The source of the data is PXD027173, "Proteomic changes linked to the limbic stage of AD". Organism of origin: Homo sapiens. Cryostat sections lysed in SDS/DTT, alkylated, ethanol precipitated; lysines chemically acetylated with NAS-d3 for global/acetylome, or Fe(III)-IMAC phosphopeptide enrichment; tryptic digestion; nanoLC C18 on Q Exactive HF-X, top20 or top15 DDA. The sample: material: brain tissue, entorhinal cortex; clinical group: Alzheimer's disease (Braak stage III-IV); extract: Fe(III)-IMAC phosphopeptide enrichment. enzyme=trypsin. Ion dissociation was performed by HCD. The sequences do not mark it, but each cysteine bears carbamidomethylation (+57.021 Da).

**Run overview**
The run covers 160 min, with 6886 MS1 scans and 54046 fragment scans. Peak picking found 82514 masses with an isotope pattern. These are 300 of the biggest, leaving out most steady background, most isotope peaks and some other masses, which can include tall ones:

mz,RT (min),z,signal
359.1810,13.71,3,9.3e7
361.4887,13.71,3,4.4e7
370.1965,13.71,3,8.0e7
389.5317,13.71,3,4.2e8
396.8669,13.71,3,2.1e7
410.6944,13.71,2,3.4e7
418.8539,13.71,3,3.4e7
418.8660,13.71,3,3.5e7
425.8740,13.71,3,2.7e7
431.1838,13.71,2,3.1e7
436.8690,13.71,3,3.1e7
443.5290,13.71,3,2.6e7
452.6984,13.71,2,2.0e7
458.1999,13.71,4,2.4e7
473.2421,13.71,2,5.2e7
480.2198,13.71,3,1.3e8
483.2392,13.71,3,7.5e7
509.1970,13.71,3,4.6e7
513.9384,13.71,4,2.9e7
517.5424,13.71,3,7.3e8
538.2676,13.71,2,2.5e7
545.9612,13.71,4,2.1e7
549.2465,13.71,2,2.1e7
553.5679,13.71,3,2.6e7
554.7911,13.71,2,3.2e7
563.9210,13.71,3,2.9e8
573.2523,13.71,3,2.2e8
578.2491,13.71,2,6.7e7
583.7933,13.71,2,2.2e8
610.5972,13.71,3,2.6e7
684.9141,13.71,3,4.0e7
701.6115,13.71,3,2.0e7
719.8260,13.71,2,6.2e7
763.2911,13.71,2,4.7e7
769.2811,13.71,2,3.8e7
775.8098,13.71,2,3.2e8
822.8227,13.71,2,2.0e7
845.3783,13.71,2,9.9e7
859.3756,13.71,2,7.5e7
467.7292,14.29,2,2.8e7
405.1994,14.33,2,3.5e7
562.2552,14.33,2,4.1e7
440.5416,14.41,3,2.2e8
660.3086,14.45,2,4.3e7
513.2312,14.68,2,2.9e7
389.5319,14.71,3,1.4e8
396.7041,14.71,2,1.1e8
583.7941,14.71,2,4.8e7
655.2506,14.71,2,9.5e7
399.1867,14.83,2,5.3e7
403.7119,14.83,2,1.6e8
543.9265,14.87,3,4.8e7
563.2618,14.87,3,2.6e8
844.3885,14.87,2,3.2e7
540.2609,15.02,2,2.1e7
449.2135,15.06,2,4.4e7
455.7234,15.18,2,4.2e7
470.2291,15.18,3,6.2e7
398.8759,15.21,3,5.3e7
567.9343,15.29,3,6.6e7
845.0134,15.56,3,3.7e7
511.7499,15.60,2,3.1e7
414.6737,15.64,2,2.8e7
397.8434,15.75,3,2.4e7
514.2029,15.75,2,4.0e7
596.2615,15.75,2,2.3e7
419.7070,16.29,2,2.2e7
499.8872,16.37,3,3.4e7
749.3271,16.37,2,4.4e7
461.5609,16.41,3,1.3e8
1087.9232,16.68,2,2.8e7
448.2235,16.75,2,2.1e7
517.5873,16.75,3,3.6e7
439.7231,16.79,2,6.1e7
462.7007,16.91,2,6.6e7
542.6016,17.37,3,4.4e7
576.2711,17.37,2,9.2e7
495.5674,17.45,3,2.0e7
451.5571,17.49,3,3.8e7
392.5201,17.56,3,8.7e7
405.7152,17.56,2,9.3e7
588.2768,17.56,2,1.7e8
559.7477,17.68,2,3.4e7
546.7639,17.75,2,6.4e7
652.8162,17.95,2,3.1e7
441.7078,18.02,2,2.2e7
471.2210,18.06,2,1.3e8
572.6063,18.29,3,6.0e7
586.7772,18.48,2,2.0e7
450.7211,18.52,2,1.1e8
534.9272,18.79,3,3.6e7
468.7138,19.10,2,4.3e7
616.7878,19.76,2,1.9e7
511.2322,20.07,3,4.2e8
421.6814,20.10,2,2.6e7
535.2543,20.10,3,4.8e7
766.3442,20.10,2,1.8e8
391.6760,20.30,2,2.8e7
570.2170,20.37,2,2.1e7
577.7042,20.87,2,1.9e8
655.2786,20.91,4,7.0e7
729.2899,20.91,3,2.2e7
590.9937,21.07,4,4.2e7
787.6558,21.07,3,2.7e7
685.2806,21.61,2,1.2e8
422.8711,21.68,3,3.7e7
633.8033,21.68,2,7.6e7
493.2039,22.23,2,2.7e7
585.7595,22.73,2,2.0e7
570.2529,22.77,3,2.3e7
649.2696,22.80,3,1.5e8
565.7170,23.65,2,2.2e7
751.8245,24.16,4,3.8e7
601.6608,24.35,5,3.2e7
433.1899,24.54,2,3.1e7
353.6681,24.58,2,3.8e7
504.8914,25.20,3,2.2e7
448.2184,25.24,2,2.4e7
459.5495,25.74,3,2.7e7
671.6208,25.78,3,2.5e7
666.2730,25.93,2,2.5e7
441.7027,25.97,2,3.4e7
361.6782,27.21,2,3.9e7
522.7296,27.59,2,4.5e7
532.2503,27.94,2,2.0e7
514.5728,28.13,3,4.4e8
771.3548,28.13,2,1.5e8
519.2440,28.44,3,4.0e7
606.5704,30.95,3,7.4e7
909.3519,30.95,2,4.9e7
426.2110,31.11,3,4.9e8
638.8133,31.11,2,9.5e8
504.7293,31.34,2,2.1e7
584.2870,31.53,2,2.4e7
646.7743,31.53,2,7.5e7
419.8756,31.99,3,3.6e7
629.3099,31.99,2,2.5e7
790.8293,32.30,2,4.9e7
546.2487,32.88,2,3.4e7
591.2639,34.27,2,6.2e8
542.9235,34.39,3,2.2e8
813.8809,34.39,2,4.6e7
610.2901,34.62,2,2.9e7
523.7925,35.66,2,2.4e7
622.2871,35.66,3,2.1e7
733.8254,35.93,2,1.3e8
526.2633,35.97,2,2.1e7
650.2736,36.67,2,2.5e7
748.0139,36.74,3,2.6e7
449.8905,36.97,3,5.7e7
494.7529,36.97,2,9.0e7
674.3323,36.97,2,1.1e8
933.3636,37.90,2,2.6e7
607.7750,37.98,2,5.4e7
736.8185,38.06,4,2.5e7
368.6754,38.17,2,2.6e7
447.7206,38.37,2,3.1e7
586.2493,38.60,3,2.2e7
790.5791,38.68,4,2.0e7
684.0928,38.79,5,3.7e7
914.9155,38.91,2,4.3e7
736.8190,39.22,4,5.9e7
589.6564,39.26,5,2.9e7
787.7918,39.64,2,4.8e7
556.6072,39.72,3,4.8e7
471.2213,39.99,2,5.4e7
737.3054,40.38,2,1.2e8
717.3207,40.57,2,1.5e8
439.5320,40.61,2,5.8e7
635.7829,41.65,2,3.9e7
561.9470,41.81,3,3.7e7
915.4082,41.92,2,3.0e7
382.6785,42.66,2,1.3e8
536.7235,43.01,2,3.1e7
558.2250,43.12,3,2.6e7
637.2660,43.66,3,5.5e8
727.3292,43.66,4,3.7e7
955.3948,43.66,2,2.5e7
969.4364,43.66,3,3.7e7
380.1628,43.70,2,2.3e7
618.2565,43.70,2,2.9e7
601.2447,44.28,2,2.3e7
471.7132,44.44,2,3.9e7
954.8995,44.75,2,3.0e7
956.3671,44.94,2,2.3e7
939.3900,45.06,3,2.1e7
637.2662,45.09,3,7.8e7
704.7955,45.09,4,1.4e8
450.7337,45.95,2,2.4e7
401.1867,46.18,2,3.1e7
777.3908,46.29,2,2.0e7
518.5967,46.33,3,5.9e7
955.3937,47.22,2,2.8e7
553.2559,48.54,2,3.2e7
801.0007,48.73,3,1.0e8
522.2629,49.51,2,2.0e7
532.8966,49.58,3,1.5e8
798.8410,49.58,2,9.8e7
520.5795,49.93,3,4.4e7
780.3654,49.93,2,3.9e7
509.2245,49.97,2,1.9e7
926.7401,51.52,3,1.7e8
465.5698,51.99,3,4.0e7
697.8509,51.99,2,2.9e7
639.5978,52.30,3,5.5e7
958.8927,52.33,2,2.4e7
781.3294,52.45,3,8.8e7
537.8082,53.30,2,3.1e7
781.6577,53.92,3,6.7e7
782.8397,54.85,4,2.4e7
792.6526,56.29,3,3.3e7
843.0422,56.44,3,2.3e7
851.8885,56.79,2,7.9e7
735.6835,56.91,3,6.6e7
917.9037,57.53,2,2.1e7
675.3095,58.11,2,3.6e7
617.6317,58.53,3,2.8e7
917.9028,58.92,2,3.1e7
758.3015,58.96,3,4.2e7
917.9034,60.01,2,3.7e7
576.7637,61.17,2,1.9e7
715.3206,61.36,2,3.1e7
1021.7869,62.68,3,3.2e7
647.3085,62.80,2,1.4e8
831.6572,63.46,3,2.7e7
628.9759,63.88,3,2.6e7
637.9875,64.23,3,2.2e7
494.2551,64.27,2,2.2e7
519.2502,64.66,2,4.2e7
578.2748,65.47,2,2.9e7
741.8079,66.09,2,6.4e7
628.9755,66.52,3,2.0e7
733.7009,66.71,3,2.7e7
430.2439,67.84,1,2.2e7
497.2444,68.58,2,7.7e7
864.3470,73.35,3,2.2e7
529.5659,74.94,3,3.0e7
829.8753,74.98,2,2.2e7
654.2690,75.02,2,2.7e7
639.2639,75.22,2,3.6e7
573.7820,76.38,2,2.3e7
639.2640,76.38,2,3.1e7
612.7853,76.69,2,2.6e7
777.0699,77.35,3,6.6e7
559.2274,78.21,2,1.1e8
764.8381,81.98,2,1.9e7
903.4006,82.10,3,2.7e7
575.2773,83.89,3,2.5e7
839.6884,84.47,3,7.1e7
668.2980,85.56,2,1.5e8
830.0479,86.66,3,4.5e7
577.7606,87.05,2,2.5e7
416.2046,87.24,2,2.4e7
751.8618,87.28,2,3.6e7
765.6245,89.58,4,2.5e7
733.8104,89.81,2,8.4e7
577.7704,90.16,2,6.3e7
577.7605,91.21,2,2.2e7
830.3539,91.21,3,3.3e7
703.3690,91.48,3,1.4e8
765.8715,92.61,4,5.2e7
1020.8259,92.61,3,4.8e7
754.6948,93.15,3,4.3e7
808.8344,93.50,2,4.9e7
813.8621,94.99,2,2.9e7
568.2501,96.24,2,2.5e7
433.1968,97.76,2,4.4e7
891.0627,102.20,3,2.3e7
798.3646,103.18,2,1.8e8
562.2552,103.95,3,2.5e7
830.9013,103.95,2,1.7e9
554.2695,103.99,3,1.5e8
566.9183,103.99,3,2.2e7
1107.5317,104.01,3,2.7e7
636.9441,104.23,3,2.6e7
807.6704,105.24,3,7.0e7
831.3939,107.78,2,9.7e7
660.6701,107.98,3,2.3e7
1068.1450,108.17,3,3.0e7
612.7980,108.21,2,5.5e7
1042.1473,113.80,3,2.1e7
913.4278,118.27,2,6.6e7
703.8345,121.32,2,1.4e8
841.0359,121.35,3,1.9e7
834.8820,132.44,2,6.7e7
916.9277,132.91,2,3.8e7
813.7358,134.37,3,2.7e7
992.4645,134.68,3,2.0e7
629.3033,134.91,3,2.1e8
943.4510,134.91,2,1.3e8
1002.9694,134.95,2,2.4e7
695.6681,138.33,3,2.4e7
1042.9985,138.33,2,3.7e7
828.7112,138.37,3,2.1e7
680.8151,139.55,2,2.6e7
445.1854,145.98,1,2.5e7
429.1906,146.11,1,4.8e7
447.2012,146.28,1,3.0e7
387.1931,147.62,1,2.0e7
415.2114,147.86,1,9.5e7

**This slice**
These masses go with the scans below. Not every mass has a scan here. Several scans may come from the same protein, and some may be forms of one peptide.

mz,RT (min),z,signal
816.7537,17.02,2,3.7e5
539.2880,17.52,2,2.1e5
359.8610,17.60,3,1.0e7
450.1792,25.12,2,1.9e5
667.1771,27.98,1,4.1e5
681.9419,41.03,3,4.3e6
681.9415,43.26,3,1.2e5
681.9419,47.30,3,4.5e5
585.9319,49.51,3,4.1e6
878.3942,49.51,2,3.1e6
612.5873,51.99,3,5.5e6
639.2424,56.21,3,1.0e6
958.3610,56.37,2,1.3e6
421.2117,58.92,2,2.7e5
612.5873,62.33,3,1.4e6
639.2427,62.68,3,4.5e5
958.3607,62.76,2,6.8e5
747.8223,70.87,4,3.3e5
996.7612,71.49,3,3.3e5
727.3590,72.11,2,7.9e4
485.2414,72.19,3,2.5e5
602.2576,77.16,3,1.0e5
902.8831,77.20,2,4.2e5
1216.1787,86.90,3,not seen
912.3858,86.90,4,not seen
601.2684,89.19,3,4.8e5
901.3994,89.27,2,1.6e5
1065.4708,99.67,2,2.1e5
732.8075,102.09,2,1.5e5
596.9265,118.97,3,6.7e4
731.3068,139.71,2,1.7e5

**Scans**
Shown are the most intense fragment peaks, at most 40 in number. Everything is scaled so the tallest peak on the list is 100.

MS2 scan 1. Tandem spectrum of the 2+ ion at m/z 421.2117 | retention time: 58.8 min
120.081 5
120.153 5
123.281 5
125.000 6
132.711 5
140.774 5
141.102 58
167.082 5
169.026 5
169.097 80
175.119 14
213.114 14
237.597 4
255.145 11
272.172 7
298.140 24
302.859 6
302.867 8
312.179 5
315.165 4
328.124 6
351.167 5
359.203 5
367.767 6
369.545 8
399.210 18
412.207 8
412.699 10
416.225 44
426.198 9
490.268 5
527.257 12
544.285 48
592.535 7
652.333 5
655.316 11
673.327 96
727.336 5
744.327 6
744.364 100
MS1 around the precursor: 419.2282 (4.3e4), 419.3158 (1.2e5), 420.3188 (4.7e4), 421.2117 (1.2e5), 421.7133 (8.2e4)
Peptide matches:
  PAEQGSPR (high)
Ion assignments: y1 175.119, y2 272.172, y3 359.203, y4 416.225, y5 544.285, y6 673.327, y7 744.364, b2 169.097, b3 298.140, b4 426.198, y2-NH3 255.145, y5-NH3 527.257, y6-H2O 655.316, y7-NH3 727.336, a2 141.102, precursor-H2O^2+ 412.207, precursor-NH3^2+ 412.699

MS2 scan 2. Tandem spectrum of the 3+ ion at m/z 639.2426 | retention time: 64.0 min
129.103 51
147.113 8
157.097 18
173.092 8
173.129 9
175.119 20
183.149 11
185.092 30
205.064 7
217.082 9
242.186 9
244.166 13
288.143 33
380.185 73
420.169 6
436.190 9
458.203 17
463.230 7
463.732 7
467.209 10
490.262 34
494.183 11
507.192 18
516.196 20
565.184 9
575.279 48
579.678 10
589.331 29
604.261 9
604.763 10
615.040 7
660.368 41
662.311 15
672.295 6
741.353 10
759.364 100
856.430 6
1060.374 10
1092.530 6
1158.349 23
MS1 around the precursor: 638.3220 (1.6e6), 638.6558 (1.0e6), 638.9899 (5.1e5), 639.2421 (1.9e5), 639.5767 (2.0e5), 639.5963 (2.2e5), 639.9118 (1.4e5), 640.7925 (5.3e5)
Peptide matches:
  TS[+79.9663]SKES[+79.9663]S[+79.9663]PIPSPTSDR (very low)
  TSS[+79.9663]KES[+79.9663]S[+79.9663]PIPSPTSDR (very low)
  TS[+79.9663]S[+79.9663]KESS[+79.9663]PIPSPTSDR (very low)
  T[+79.9663]SSKES[+79.9663]S[+79.9663]PIPSPTSDR (very low)
Ion assignments, taking the likeliest candidate: y1 175.119, y5 575.279, y5^2+ 288.143, y6 662.311, y7 759.364, y7^2+ 380.185, y7-H2O 741.353

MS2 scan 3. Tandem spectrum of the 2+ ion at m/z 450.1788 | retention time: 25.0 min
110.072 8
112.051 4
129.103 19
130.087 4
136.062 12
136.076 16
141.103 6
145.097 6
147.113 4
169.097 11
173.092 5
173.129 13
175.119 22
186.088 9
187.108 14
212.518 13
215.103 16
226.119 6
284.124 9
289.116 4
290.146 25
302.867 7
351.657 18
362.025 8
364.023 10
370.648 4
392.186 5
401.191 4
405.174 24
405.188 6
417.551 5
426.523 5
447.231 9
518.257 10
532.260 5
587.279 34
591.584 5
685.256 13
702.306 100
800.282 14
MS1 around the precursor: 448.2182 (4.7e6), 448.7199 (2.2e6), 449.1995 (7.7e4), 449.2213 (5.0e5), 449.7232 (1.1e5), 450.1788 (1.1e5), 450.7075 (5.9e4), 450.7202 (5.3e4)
Peptide matches:
  VDS[+79.9663]IDDR (high)
Ion assignments: y1 175.119, y2 290.146, y3 405.174, y4 518.257, y5 685.256, y6 800.282, b2 215.103, y5-H3PO4 587.279, y6-H3PO4 702.306, y6-H3PO4^2+ 351.657, b3-H3PO4 284.124, a2 187.108, precursor-H3PO4^2+ 401.191

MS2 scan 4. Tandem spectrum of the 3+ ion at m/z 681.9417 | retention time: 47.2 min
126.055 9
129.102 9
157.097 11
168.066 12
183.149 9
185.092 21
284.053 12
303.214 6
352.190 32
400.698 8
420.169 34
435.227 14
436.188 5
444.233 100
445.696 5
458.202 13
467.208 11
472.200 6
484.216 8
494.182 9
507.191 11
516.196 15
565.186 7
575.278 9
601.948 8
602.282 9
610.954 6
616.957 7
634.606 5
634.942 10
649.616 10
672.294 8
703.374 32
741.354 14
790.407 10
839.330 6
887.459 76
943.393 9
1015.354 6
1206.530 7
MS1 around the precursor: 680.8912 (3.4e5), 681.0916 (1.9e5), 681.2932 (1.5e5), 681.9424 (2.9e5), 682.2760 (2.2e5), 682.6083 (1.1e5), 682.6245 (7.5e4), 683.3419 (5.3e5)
Peptide matches:
  TS[+79.9663]SKES[+79.9663]S[+79.9663]PIPSPTSDRK (very low)
  TSS[+79.9663]KES[+79.9663]S[+79.9663]PIPSPTSDRK (very low)
  TS[+79.9663]S[+79.9663]KESS[+79.9663]PIPSPTSDRK (very low)
  T[+79.9663]SSKES[+79.9663]S[+79.9663]PIPSPTSDRK (very low)
Ion assignments, taking the likeliest candidate: y2 303.214, y6 703.374, y6^2+ 352.190, y7 790.407, y8 887.459, y8^2+ 444.233, y1-H2O 129.102, y8-H2O^2+ 435.227, int(PS-CO) 157.097, int(PS) 185.092

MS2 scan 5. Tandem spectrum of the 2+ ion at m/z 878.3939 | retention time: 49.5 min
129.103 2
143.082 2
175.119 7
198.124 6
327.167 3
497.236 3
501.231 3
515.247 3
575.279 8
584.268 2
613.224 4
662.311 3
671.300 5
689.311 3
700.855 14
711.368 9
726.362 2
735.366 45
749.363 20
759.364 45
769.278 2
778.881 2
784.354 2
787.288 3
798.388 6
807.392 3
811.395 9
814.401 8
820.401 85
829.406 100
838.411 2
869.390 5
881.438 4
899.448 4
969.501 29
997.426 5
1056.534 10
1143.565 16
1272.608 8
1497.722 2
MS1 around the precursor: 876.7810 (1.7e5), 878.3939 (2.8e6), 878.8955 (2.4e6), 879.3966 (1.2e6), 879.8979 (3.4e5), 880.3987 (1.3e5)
Peptide matches:
  TSS[+79.9663]KESSPIPSPTSDR (high)
Ion assignments: y1 175.119, y5 575.279, y6 662.311, y7 759.364, y9 969.501, y10 1056.534, y11 1143.565, y12 1272.608, y13^2+ 700.855, y14^2+ 784.354, b5 613.224, b7 787.288, b9 997.426, y14-H3PO4^2+ 735.366, y15-H3PO4^2+ 778.881, b5-H3PO4 515.247, b7-H3PO4 689.311, b7-H2O 769.278, b9-H3PO4 899.448, precursor-H3PO4^2+ 829.406, precursor-H2O^2+ 869.390

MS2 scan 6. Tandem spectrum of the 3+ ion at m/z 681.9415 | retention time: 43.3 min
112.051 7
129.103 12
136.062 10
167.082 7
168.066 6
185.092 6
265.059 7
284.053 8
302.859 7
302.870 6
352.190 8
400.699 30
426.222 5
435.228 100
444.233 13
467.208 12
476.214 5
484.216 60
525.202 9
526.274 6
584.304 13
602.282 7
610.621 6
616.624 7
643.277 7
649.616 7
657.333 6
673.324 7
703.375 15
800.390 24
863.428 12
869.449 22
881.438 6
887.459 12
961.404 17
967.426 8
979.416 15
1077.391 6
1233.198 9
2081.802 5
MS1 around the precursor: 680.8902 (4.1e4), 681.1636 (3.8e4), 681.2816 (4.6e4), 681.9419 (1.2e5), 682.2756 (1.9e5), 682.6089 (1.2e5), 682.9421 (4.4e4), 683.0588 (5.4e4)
Peptide matches:
  T[+79.9663]SSKESS[+79.9663]PIPS[+79.9663]PTSDRK (very low)
  TS[+79.9663]SKESS[+79.9663]PIPS[+79.9663]PTSDRK (very low)
  TSSKES[+79.9663]S[+79.9663]PIPS[+79.9663]PTSDRK (very low)
  TSS[+79.9663]KESS[+79.9663]PIPS[+79.9663]PTSDRK (very low)
Ion assignments, taking the likeliest candidate: y6 703.375, y6^2+ 352.190, y8 967.426, y8^2+ 484.216, b9 1077.391, y1-H2O 129.103, y8-H3PO4 869.449, y8-H3PO4^2+ 435.228, b6-H3PO4 602.282, b9-H3PO4 979.416, int(S[+79.9663]P) 265.059

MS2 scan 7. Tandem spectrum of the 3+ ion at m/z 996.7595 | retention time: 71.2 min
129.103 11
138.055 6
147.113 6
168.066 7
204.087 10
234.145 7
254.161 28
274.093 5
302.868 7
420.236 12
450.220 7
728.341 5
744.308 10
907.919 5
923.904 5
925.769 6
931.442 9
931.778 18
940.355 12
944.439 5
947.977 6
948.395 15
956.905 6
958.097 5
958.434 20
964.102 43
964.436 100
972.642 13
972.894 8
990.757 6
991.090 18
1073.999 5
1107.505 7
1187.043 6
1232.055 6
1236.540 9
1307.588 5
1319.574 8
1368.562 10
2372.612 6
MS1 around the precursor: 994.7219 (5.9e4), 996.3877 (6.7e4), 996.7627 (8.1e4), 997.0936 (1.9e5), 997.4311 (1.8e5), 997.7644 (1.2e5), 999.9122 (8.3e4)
Peptide matches:
  RPPS[+79.9663]PEPSTKVS[+79.9663]EEAESQQQWDTSK (low)
  RPPS[+79.9663]PEPS[+79.9663]TKVSEEAESQQQWDTSK (very low)
  RPPS[+79.9663]PEPST[+79.9663]KVSEEAESQQQWDTSK (very low)
Ion assignments, taking the likeliest candidate: y1 147.113, y2 234.145, y4 450.220, y9 1107.505, y10 1236.540, y11 1307.588, b2 254.161, b6 744.308, y1-H2O 129.103, y19-H3PO4^2+ 1073.999, y21-H3PO4^2+ 1187.043, b4-H3PO4 420.236, precursor-H3PO4^3+ 964.102, precursor-H2O^3+ 990.757, precursor-NH3^3+ 991.090, precursor-H3PO4^3+ isotope 964.436

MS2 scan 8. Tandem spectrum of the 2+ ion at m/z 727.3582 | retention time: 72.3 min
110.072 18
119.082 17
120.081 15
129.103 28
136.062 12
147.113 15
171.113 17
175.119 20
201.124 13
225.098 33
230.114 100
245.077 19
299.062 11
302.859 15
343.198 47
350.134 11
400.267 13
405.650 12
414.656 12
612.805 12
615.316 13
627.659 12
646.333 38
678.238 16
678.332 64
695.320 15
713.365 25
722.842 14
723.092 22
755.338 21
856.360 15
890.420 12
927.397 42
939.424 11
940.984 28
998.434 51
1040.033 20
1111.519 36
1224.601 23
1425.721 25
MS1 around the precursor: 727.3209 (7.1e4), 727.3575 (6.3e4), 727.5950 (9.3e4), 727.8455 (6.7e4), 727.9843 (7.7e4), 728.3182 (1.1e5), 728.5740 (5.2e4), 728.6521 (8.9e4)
Peptide matches:
  TQILAASY[+79.9663]ELHK (high)
Ion assignments: y1 147.113, y6 856.360, y7 927.397, y8 998.434, y9 1111.519, y10 1224.601, y10^2+ 612.805, b2 230.114, b3 343.198, y1-H2O 129.103, immonium H 110.072

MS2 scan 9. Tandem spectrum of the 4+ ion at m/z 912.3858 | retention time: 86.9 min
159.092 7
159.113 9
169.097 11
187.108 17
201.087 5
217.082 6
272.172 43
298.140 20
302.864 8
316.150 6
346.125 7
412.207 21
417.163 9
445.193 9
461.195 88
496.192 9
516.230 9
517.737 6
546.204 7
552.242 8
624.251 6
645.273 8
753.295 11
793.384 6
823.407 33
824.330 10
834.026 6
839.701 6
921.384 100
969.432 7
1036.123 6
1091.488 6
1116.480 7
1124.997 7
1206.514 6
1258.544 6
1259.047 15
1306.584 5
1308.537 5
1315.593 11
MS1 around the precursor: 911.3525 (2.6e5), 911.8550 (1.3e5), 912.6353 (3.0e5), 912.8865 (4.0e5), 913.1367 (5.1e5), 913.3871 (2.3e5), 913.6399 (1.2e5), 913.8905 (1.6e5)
Peptide matches:
  VSEEAESQQQWDTSKGEQVS[+79.9663]QNGLPAEQGS[+79.9663]PR (very low)
  VSEEAESQQQWDTS[+79.9663]KGEQVSQNGLPAEQGS[+79.9663]PR (very low)
  VSEEAESQQQWDT[+79.9663]SKGEQVSQNGLPAEQGS[+79.9663]PR (very low)
Ion assignments, taking the likeliest candidate: y2 272.172, y4 496.192, y5 624.251, y6 753.295, y7 824.330, y8 921.384, y8^2+ 461.195, y9^2+ 517.737, y10 1091.488, b2 187.108, b3 316.150, b4 445.193, b5 516.230, b6 645.273, b10 1116.480, y8-H3PO4 823.407, y8-H3PO4^2+ 412.207, b2-H2O 169.097, b3-H2O 298.140, a2 159.113, int(EA) 201.087, int(SE) 217.082, int(SEE) 346.125, int(SEEA) 417.163, immonium W 159.092

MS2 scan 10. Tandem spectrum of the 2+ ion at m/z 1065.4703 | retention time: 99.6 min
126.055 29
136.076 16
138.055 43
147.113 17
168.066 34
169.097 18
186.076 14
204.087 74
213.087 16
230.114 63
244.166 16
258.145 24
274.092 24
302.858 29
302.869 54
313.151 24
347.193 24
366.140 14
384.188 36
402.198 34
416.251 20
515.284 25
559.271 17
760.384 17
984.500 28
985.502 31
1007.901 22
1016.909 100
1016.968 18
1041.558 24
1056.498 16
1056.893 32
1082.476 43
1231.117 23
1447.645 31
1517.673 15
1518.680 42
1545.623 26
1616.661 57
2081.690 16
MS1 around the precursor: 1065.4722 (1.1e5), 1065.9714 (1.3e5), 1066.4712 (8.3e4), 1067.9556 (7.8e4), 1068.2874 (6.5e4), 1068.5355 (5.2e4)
Peptide matches:
  TQTAIASEDMPNTLT[+79.9663]EAEK (fairly high)
Ion assignments: y1 147.113, y3 347.193, y9 1082.476, b2 230.114, b4 402.198, b5 515.284, y2-H2O 258.145, y5-H3PO4 559.271, y9-H3PO4 984.500, y14-H3PO4 1517.673, b2-NH3 213.087, b3-H2O 313.151, b4-H2O 384.188, y9-H3PO4 isotope 985.502

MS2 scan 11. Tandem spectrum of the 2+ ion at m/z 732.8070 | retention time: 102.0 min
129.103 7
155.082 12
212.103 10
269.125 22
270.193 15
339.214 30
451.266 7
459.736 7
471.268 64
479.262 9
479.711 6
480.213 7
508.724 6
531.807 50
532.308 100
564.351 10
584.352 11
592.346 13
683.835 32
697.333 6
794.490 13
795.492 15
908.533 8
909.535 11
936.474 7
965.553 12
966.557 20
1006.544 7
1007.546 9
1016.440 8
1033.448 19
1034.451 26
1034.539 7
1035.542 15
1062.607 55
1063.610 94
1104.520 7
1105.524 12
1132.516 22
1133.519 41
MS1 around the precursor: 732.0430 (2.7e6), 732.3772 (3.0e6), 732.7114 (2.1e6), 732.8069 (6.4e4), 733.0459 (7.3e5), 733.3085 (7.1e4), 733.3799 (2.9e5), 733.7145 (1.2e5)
Peptide matches:
  NDSFT[+79.9663]TCIELGK (very low)
  NDSFTT[+79.9663]CIELGK (very low)
  NDS[+79.9663]FTTCIELGK (very low)
Ion assignments, taking the likeliest candidate: y1-H2O 129.103

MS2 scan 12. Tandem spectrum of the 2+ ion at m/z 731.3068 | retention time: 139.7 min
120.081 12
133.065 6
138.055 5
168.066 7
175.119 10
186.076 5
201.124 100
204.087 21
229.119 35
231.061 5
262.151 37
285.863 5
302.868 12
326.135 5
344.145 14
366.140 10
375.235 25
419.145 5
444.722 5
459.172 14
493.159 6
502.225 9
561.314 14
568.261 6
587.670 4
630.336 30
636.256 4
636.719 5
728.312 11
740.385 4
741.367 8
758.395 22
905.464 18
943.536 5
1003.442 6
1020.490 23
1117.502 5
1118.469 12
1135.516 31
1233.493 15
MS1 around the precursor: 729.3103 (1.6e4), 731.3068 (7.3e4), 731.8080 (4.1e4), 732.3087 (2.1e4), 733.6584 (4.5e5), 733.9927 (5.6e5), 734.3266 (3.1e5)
Peptide matches:
  DLDDFQS[+79.9663]WLSR (high)
Ion assignments: y1 175.119, y2 262.151, y3 375.235, y4 561.314, y5 728.312, y7 1003.442, y7^2+ 502.225, y8 1118.469, y9 1233.493, b2 229.119, b3 344.145, b4 459.172, y5-H3PO4 630.336, y6-H3PO4 758.395, y7-H3PO4 905.464, y8-H3PO4 1020.490, y9-H3PO4 1135.516, y9-H3PO4^2+ 568.261, b3-H2O 326.135, a2 201.124, int(DD) 231.061, immonium F 120.081

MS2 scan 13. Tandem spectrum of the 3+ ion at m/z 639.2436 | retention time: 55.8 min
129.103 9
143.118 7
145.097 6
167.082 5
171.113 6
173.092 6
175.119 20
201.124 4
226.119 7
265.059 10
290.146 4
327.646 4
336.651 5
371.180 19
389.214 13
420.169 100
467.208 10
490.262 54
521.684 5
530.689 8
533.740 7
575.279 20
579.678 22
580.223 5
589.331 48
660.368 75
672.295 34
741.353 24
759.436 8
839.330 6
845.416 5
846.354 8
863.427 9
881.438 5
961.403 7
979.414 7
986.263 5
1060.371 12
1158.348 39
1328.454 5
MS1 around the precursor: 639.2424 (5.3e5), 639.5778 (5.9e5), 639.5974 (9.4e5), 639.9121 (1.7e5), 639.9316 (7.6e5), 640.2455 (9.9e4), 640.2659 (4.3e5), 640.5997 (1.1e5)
Peptide matches:
  TS[+79.9663]SKESS[+79.9663]PIPS[+79.9663]PTSDR (very low)
  TSS[+79.9663]KESS[+79.9663]PIPS[+79.9663]PTSDR (very low)
  TSSKES[+79.9663]S[+79.9663]PIPS[+79.9663]PTSDR (very low)
  T[+79.9663]SSKESS[+79.9663]PIPS[+79.9663]PTSDR (very low)
Ion assignments, taking the likeliest candidate: y1 175.119, y2 290.146, y5 575.279, y7 839.330, y7^2+ 420.169, y7-H3PO4 741.353, y7-H3PO4^2+ 371.180, b9-H3PO4 979.414, b9-NH3 1060.371, b9-NH3^2+ 530.689

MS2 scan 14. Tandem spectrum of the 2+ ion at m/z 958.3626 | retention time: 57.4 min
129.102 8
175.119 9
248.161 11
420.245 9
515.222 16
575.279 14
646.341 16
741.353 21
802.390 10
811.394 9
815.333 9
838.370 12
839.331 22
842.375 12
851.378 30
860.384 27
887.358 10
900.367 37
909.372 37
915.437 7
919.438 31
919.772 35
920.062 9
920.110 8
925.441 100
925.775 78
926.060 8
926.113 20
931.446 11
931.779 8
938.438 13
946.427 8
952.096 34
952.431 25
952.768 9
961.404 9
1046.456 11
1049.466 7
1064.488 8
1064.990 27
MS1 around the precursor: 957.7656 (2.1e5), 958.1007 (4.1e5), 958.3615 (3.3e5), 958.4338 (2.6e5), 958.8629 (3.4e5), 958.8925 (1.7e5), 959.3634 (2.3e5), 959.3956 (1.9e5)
Peptide matches:
  TSSKES[+79.9663]S[+79.9663]PIPS[+79.9663]PTSDR (very low)
  TSS[+79.9663]KES[+79.9663]SPIPS[+79.9663]PTSDR (very low)
  TSS[+79.9663]KESS[+79.9663]PIPS[+79.9663]PTSDR (very low)
  T[+79.9663]SSKES[+79.9663]SPIPS[+79.9663]PTSDR (very low)
Ion assignments, taking the likeliest candidate: y1 175.119, y5 575.279, y7 839.331, y9 1049.466, y7-H3PO4 741.353, y14-H3PO4^2+ 815.333, precursor-H3PO4^2+ 909.372

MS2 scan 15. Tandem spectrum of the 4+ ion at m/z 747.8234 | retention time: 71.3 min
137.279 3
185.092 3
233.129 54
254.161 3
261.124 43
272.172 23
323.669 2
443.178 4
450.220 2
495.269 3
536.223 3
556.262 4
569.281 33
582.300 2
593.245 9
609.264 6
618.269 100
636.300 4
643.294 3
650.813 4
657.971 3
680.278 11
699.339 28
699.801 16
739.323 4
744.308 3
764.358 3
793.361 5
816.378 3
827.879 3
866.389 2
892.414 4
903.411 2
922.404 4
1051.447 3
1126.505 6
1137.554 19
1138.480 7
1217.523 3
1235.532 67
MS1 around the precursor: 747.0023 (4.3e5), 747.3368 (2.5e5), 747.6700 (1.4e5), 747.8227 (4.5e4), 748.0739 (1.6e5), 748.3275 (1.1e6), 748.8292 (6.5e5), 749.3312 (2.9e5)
Peptide matches:
  RPPS[+79.9663]PEPSTKVS[+79.9663]EEAESQQQWDTSK (low)
  RPPS[+79.9663]PEPS[+79.9663]TKVSEEAESQQQWDTSK (very low)
  RPPS[+79.9663]PEPST[+79.9663]KVSEEAESQQQWDTSK (very low)
  RPPS[+79.9663]PEPSTKVSEEAES[+79.9663]QQQWDTSK (very low)
Ion assignments, taking the likeliest candidate: y4 450.220, y5 636.300, y6 764.358, y7 892.414, b2 254.161, b6 744.308, b6-H3PO4^2+ 323.669, b15-H3PO4^2+ 827.879

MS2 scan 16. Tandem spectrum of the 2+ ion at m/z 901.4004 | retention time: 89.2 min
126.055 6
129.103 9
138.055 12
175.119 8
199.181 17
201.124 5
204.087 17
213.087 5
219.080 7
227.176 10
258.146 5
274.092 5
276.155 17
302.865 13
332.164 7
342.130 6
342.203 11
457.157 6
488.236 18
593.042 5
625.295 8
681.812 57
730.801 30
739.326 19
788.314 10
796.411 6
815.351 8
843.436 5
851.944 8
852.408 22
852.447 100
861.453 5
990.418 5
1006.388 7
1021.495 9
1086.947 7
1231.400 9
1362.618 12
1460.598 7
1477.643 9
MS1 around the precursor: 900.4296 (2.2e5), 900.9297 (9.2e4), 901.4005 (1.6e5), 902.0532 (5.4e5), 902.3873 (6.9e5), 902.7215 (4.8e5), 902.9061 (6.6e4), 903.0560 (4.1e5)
Peptide matches:
  LLDPEDIS[+79.9663]VDHPDEK (high)
Ion assignments: y2 276.155, y4 488.236, y5 625.295, y8 1006.388, y12 1460.598, y12^2+ 730.801, y13^2+ 788.314, b2 227.176, b3 342.203, b7 796.411, y1-H2O 129.103, y2-H2O 258.146, y9-H3PO4 1021.495, y12-H3PO4 1362.618, y12-H3PO4^2+ 681.812, y13-H3PO4 1477.643, y13-H3PO4^2+ 739.326, a2 199.181, precursor-H3PO4^2+ 852.408, int(DP) 213.087, int(DPE) 342.130, int(DPED) 457.157

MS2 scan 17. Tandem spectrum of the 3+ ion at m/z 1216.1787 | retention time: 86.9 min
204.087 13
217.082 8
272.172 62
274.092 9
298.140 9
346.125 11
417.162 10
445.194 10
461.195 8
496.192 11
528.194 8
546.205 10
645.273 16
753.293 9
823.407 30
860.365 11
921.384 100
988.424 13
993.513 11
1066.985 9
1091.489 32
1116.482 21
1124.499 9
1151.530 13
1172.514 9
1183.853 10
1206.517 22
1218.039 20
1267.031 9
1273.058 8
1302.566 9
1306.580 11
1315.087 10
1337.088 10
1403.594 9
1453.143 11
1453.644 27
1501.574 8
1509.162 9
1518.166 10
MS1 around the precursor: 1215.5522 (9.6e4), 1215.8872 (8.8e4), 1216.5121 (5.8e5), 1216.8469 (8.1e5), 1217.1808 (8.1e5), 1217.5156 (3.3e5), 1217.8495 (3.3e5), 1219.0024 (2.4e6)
Peptide matches:
  VSEEAESQQQWDTSKGEQVS[+79.9663]QNGLPAEQGS[+79.9663]PR (very low)
  VSEEAESQQQWDTS[+79.9663]KGEQVSQNGLPAEQGS[+79.9663]PR (very low)
  VSEEAESQQQWDT[+79.9663]SKGEQVSQNGLPAEQGS[+79.9663]PR (very low)
Ion assignments, taking the likeliest candidate: y2 272.172, y4 496.192, y6 753.293, y8 921.384, y8^2+ 461.195, y10 1091.489, b4 445.194, b6 645.273, b8 860.365, b9 988.424, b10 1116.482, b11 1302.566, y8-H3PO4 823.407, y10-H3PO4 993.513, b3-H2O 298.140, b21-H3PO4^2+ 1172.514, b25-NH3^2+ 1403.594, int(SE) 217.082, int(SEE) 346.125, int(SEEA) 417.162

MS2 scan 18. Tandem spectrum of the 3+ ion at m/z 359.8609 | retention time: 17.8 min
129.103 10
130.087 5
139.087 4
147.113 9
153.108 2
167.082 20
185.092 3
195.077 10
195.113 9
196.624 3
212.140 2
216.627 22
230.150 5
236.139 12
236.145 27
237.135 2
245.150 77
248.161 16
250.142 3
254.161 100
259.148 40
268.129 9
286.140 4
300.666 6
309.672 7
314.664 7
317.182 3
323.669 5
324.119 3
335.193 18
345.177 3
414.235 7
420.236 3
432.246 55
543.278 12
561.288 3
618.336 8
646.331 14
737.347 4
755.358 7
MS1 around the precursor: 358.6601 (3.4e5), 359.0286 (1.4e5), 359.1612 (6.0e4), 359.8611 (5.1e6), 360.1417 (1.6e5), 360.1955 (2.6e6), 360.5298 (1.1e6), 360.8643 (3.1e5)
Peptide matches:
  RPPS[-18.0106]PEPSTK (fairly high)
Ion assignments: y1 147.113, y2 248.161, y3 335.193, y4 432.246, y4^2+ 216.627, y5 561.288, b2 254.161, b4 420.236, b5^2+ 259.148, b6 646.331, b6^2+ 323.669, y1-H2O 129.103, y1-NH3 130.087, y2-H2O 230.150, y3-H2O 317.182, y4-H2O 414.235, y5-H2O 543.278, b2-NH3 237.135, b5-H2O^2+ 250.142, b6-H2O^2+ 314.664, a6 618.336, int(PS[-18.0106]-CO) 139.087, int(PS[-18.0106]) 167.082, int(PS) 185.092, int(PP) 195.113, int(PST-H2O) 268.129, int(PST) 286.140

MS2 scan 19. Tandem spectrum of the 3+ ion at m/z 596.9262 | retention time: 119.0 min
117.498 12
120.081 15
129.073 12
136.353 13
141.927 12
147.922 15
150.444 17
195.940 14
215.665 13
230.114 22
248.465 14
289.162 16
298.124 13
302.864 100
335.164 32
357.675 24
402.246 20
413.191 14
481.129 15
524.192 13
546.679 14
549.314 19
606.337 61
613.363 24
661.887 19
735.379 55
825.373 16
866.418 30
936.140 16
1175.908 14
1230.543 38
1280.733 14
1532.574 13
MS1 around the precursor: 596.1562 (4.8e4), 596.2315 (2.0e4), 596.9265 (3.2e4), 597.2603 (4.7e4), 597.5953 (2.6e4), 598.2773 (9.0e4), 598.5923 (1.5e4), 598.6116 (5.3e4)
Peptide matches:
  TQET[+79.9663]PSAQMEGFLNR (medium)
  TQETPS[+79.9663]AQMEGFLNR (very low)
Ion assignments, taking the likeliest candidate: y2 289.162, y3 402.246, y4 549.314, y5 606.337, y6 735.379, y7 866.418, b2 230.114, b8-H3PO4 825.373, immonium F 120.081

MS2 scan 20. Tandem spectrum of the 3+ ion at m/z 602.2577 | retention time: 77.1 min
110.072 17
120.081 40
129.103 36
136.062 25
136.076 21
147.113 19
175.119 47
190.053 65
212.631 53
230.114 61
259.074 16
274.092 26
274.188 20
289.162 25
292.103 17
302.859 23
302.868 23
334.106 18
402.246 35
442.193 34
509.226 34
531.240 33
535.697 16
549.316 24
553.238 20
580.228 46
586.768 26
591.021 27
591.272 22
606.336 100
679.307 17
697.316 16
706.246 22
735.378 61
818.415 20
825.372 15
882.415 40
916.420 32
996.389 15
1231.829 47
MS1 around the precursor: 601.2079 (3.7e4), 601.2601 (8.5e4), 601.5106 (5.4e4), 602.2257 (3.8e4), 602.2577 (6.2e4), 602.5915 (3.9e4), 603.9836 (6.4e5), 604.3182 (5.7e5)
Peptide matches:
  TQET[+79.9663]PSAQM[+15.9949]EGFLNR (fairly high)
  TQETPS[+79.9663]AQM[+15.9949]EGFLNR (very low)
Ion assignments, taking the likeliest candidate: y1 175.119, y2 289.162, y3 402.246, y4 549.316, y5 606.336, y6 735.378, y7 882.415, b2 230.114, y7-CH4SO 818.415, b4-H3PO4 442.193, b6-H2O 706.246, b7-H3PO4 697.316, b8-H3PO4 825.372, int(M[+15.9949]EG) 334.106, immonium F 120.081

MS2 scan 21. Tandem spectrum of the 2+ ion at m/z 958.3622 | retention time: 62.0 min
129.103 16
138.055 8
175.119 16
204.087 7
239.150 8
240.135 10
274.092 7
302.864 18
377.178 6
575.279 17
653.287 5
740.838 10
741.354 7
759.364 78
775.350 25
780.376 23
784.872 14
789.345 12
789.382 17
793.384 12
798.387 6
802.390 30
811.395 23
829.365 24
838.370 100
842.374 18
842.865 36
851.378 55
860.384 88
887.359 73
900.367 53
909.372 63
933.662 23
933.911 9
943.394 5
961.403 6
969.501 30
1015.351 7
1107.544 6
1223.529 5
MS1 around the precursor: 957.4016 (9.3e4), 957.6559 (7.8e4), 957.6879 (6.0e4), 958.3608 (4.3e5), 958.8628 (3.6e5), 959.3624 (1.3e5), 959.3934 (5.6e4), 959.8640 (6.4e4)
Peptide matches:
  T[+79.9663]SS[+79.9663]KESS[+79.9663]PIPSPTSDR (very low)
  TS[+79.9663]S[+79.9663]KESS[+79.9663]PIPSPTSDR (very low)
  T[+79.9663]SS[+79.9663]KES[+79.9663]SPIPSPTSDR (very low)
  TS[+79.9663]S[+79.9663]KES[+79.9663]SPIPSPTSDR (very low)
Ion assignments, taking the likeliest candidate: y1 175.119, y3 377.178, y5 575.279, y7 759.364, y9 969.501, y11 1223.529, y13^2+ 740.838, y7-H2O 741.354, y14-H3PO4^2+ 775.350, precursor-H3PO4^2+ 909.372

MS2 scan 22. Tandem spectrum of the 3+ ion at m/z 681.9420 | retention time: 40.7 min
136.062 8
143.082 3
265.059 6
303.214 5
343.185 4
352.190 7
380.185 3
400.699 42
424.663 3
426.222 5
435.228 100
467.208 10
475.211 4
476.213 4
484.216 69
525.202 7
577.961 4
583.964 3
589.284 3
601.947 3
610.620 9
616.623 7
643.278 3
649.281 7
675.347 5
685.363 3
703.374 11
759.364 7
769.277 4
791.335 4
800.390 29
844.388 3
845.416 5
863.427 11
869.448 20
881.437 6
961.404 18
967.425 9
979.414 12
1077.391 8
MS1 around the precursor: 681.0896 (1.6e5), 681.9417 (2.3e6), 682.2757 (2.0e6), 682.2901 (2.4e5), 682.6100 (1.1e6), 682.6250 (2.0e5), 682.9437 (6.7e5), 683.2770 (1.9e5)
Peptide matches:
  T[+79.9663]SSKESS[+79.9663]PIPS[+79.9663]PTSDRK (very low)
  TS[+79.9663]SKESS[+79.9663]PIPS[+79.9663]PTSDRK (very low)
  TSS[+79.9663]KESS[+79.9663]PIPS[+79.9663]PTSDRK (very low)
  TSSKES[+79.9663]S[+79.9663]PIPS[+79.9663]PTSDRK (very low)
Ion assignments, taking the likeliest candidate: y2 303.214, y6 703.374, y6^2+ 352.190, y8 967.425, y8^2+ 484.216, y10^2+ 589.284, b9 1077.391, y6-H2O 685.363, y6-H2O^2+ 343.185, y8-H3PO4 869.448, y8-H3PO4^2+ 435.228, y8-H2O^2+ 475.211, b7-H3PO4 769.277, b9-H3PO4 979.414, precursor-H3PO4^3+ 649.281, int(S[+79.9663]P) 265.059

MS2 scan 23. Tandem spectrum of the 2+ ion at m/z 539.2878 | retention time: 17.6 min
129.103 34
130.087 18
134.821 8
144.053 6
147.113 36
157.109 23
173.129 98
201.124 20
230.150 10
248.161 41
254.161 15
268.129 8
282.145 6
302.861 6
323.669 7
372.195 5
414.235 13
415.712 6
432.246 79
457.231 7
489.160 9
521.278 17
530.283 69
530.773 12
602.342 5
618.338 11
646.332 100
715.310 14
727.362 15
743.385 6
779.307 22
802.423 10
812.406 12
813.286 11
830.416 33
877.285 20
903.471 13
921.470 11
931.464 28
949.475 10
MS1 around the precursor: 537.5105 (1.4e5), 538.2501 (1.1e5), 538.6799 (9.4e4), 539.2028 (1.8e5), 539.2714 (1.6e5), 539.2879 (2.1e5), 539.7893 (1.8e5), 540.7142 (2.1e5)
The same neutral mass as scan 18, in a different charge state and at about the same time. Recurring here: scan 18's b2, b6, b6^2+, y1, y2 and y4.
Peptide matches:
  RPPS[-18.0106]PEPSTK (medium)
  RPPSPE[-18.0106]PSTK (very low)
Ion assignments, taking the likeliest candidate: y1 147.113, y2 248.161, y4 432.246, y7 727.362, y9 921.470, b2 254.161, b6 646.332, b6^2+ 323.669, b7 743.385, b7^2+ 372.195, b8 830.416, b8^2+ 415.712, b9 931.464, y1-H2O 129.103, y1-NH3 130.087, y2-H2O 230.150, y4-H2O 414.235, b8-H2O 812.406, b9-H2O^2+ 457.231, a6 618.338, a8 802.423, a9 903.471, precursor-H2O^2+ 530.283, precursor-NH3^2+ 530.773

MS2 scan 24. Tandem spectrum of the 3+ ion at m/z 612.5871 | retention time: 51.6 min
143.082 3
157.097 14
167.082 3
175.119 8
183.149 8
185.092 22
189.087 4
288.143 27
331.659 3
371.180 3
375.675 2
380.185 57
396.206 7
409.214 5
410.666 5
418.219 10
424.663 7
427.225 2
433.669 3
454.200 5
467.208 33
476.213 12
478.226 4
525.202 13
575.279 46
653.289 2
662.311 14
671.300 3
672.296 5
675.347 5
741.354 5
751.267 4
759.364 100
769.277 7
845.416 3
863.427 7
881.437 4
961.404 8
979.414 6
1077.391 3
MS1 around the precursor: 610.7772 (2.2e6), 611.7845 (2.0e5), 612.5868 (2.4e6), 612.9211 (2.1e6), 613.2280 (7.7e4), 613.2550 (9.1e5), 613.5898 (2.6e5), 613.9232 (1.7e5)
Peptide matches:
  TSSKES[+79.9663]S[+79.9663]PIPSPTSDR (low)
  TSS[+79.9663]KESS[+79.9663]PIPSPTSDR (very low)
  TSS[+79.9663]KES[+79.9663]SPIPSPTSDR (very low)
Ion assignments, taking the likeliest candidate: y1 175.119, y4 478.226, y5 575.279, y5^2+ 288.143, y6 662.311, y6^2+ 331.659, y7 759.364, y7^2+ 380.185, b2 189.087, b9 1077.391, y7-H2O 741.354, y7-H2O^2+ 371.180, b7-H3PO4 769.277, b8-H3PO4^2+ 433.669, b9-H3PO4 979.414, int(PS-CO) 157.097, int(PS-H2O) 167.082, int(PS) 185.092

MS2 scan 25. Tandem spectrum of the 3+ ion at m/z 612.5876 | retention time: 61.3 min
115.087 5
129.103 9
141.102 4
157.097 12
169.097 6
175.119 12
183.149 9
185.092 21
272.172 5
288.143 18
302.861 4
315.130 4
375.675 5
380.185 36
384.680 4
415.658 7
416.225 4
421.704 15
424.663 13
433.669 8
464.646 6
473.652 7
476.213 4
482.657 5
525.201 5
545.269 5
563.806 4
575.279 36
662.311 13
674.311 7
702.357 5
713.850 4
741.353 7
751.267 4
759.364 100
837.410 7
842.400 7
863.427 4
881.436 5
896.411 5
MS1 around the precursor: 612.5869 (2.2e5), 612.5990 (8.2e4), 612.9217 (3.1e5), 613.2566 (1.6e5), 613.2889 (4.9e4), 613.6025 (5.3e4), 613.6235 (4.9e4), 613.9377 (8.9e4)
Peptide matches:
  TSSKES[+79.9663]S[+79.9663]PIPSPTSDR (very low)
  TS[+79.9663]SKESS[+79.9663]PIPSPTSDR (very low)
  TSS[+79.9663]KESS[+79.9663]PIPSPTSDR (very low)
  T[+79.9663]SSKESS[+79.9663]PIPSPTSDR (very low)
Ion assignments, taking the likeliest candidate: y1 175.119, y5 575.279, y5^2+ 288.143, y6 662.311, y7 759.364, y7^2+ 380.185, b8^2+ 482.657, y7-H2O 741.353, b8-H3PO4^2+ 433.669, b8-H2O^2+ 473.652, int(PS-CO) 157.097, int(PS) 185.092

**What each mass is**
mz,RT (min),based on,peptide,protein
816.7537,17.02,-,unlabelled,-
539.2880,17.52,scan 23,RPPS[-18.0106]PEPSTK (site uncertain),SPTBN1
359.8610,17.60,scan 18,RPPS[-18.0106]PEPSTK,SPTBN1
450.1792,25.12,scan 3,VDS[+79.9663]IDDR,SPTBN1
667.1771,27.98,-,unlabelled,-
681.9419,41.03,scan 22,T[+79.9663]SSKESS[+79.9663]PIPS[+79.9663]PTSDRK (only a guess),"SPTBN1, if the peptide is right"
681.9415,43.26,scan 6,T[+79.9663]SSKESS[+79.9663]PIPS[+79.9663]PTSDRK (only a guess),"SPTBN1, if the peptide is right"
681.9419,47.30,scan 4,TS[+79.9663]SKES[+79.9663]S[+79.9663]PIPSPTSDRK (only a guess),"SPTBN1, if the peptide is right"
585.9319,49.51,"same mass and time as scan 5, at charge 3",TSS[+79.9663]KESSPIPSPTSDR,SPTBN1
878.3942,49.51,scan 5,TSS[+79.9663]KESSPIPSPTSDR,SPTBN1
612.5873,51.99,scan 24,TSSKES[+79.9663]S[+79.9663]PIPSPTSDR (site uncertain),SPTBN1
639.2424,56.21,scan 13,TS[+79.9663]SKESS[+79.9663]PIPS[+79.9663]PTSDR (only a guess),"SPTBN1, if the peptide is right"
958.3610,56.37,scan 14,TSSKES[+79.9663]S[+79.9663]PIPS[+79.9663]PTSDR (only a guess),"SPTBN1, if the peptide is right"
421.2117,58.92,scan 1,PAEQGSPR,SPTBN1
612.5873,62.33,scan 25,TSSKES[+79.9663]S[+79.9663]PIPSPTSDR (only a guess),"SPTBN1, if the peptide is right"
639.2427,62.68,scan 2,TS[+79.9663]SKES[+79.9663]S[+79.9663]PIPSPTSDR (only a guess),"SPTBN1, if the peptide is right"
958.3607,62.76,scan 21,T[+79.9663]SS[+79.9663]KESS[+79.9663]PIPSPTSDR (only a guess),"SPTBN1, if the peptide is right"
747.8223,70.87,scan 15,RPPS[+79.9663]PEPSTKVS[+79.9663]EEAESQQQWDTSK (site uncertain),SPTBN1
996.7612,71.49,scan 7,RPPS[+79.9663]PEPSTKVS[+79.9663]EEAESQQQWDTSK (site uncertain),SPTBN1
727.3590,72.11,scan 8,TQILAASY[+79.9663]ELHK,SPTBN1
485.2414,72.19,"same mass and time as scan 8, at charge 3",TQILAASY[+79.9663]ELHK,SPTBN1
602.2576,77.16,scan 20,TQET[+79.9663]PSAQM[+15.9949]EGFLNR (site uncertain),SPTBN1
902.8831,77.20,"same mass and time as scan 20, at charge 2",TQET[+79.9663]PSAQM[+15.9949]EGFLNR (site uncertain),SPTBN1
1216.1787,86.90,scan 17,VSEEAESQQQWDTSKGEQVS[+79.9663]QNGLPAEQGS[+79.9663]PR (site uncertain),SPTBN1
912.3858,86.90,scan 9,VSEEAESQQQWDTSKGEQVS[+79.9663]QNGLPAEQGS[+79.9663]PR (site uncertain),SPTBN1
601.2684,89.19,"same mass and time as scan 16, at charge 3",LLDPEDIS[+79.9663]VDHPDEK,SPTBN1
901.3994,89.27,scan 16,LLDPEDIS[+79.9663]VDHPDEK,SPTBN1
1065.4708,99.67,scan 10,TQTAIASEDMPNTLT[+79.9663]EAEK,SPTBN1
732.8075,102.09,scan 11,NDSFT[+79.9663]TCIELGK (only a guess),"SPTBN1, if the peptide is right"
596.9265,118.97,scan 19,TQET[+79.9663]PSAQMEGFLNR (site uncertain),SPTBN1
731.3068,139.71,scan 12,DLDDFQS[+79.9663]WLSR,SPTBN1

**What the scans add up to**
- Scans 1, 3, 5, 7, 8, 9, 10, 12, 15, 16, 17, 18, 19, 20, 23 and 24: 11 peptides of Spectrin beta chain, non-erythrocytic 1 (SPTBN1, Q01082). These scans cover residues 250-264, 1070-1099, 1250-1256, 1798-1809, 2099-2140, 2159-2174 and 2192-2206 of its 2364 residues. Scans 2, 4, 6, 11, 13, 14, 21, 22 and 25 may belong here too.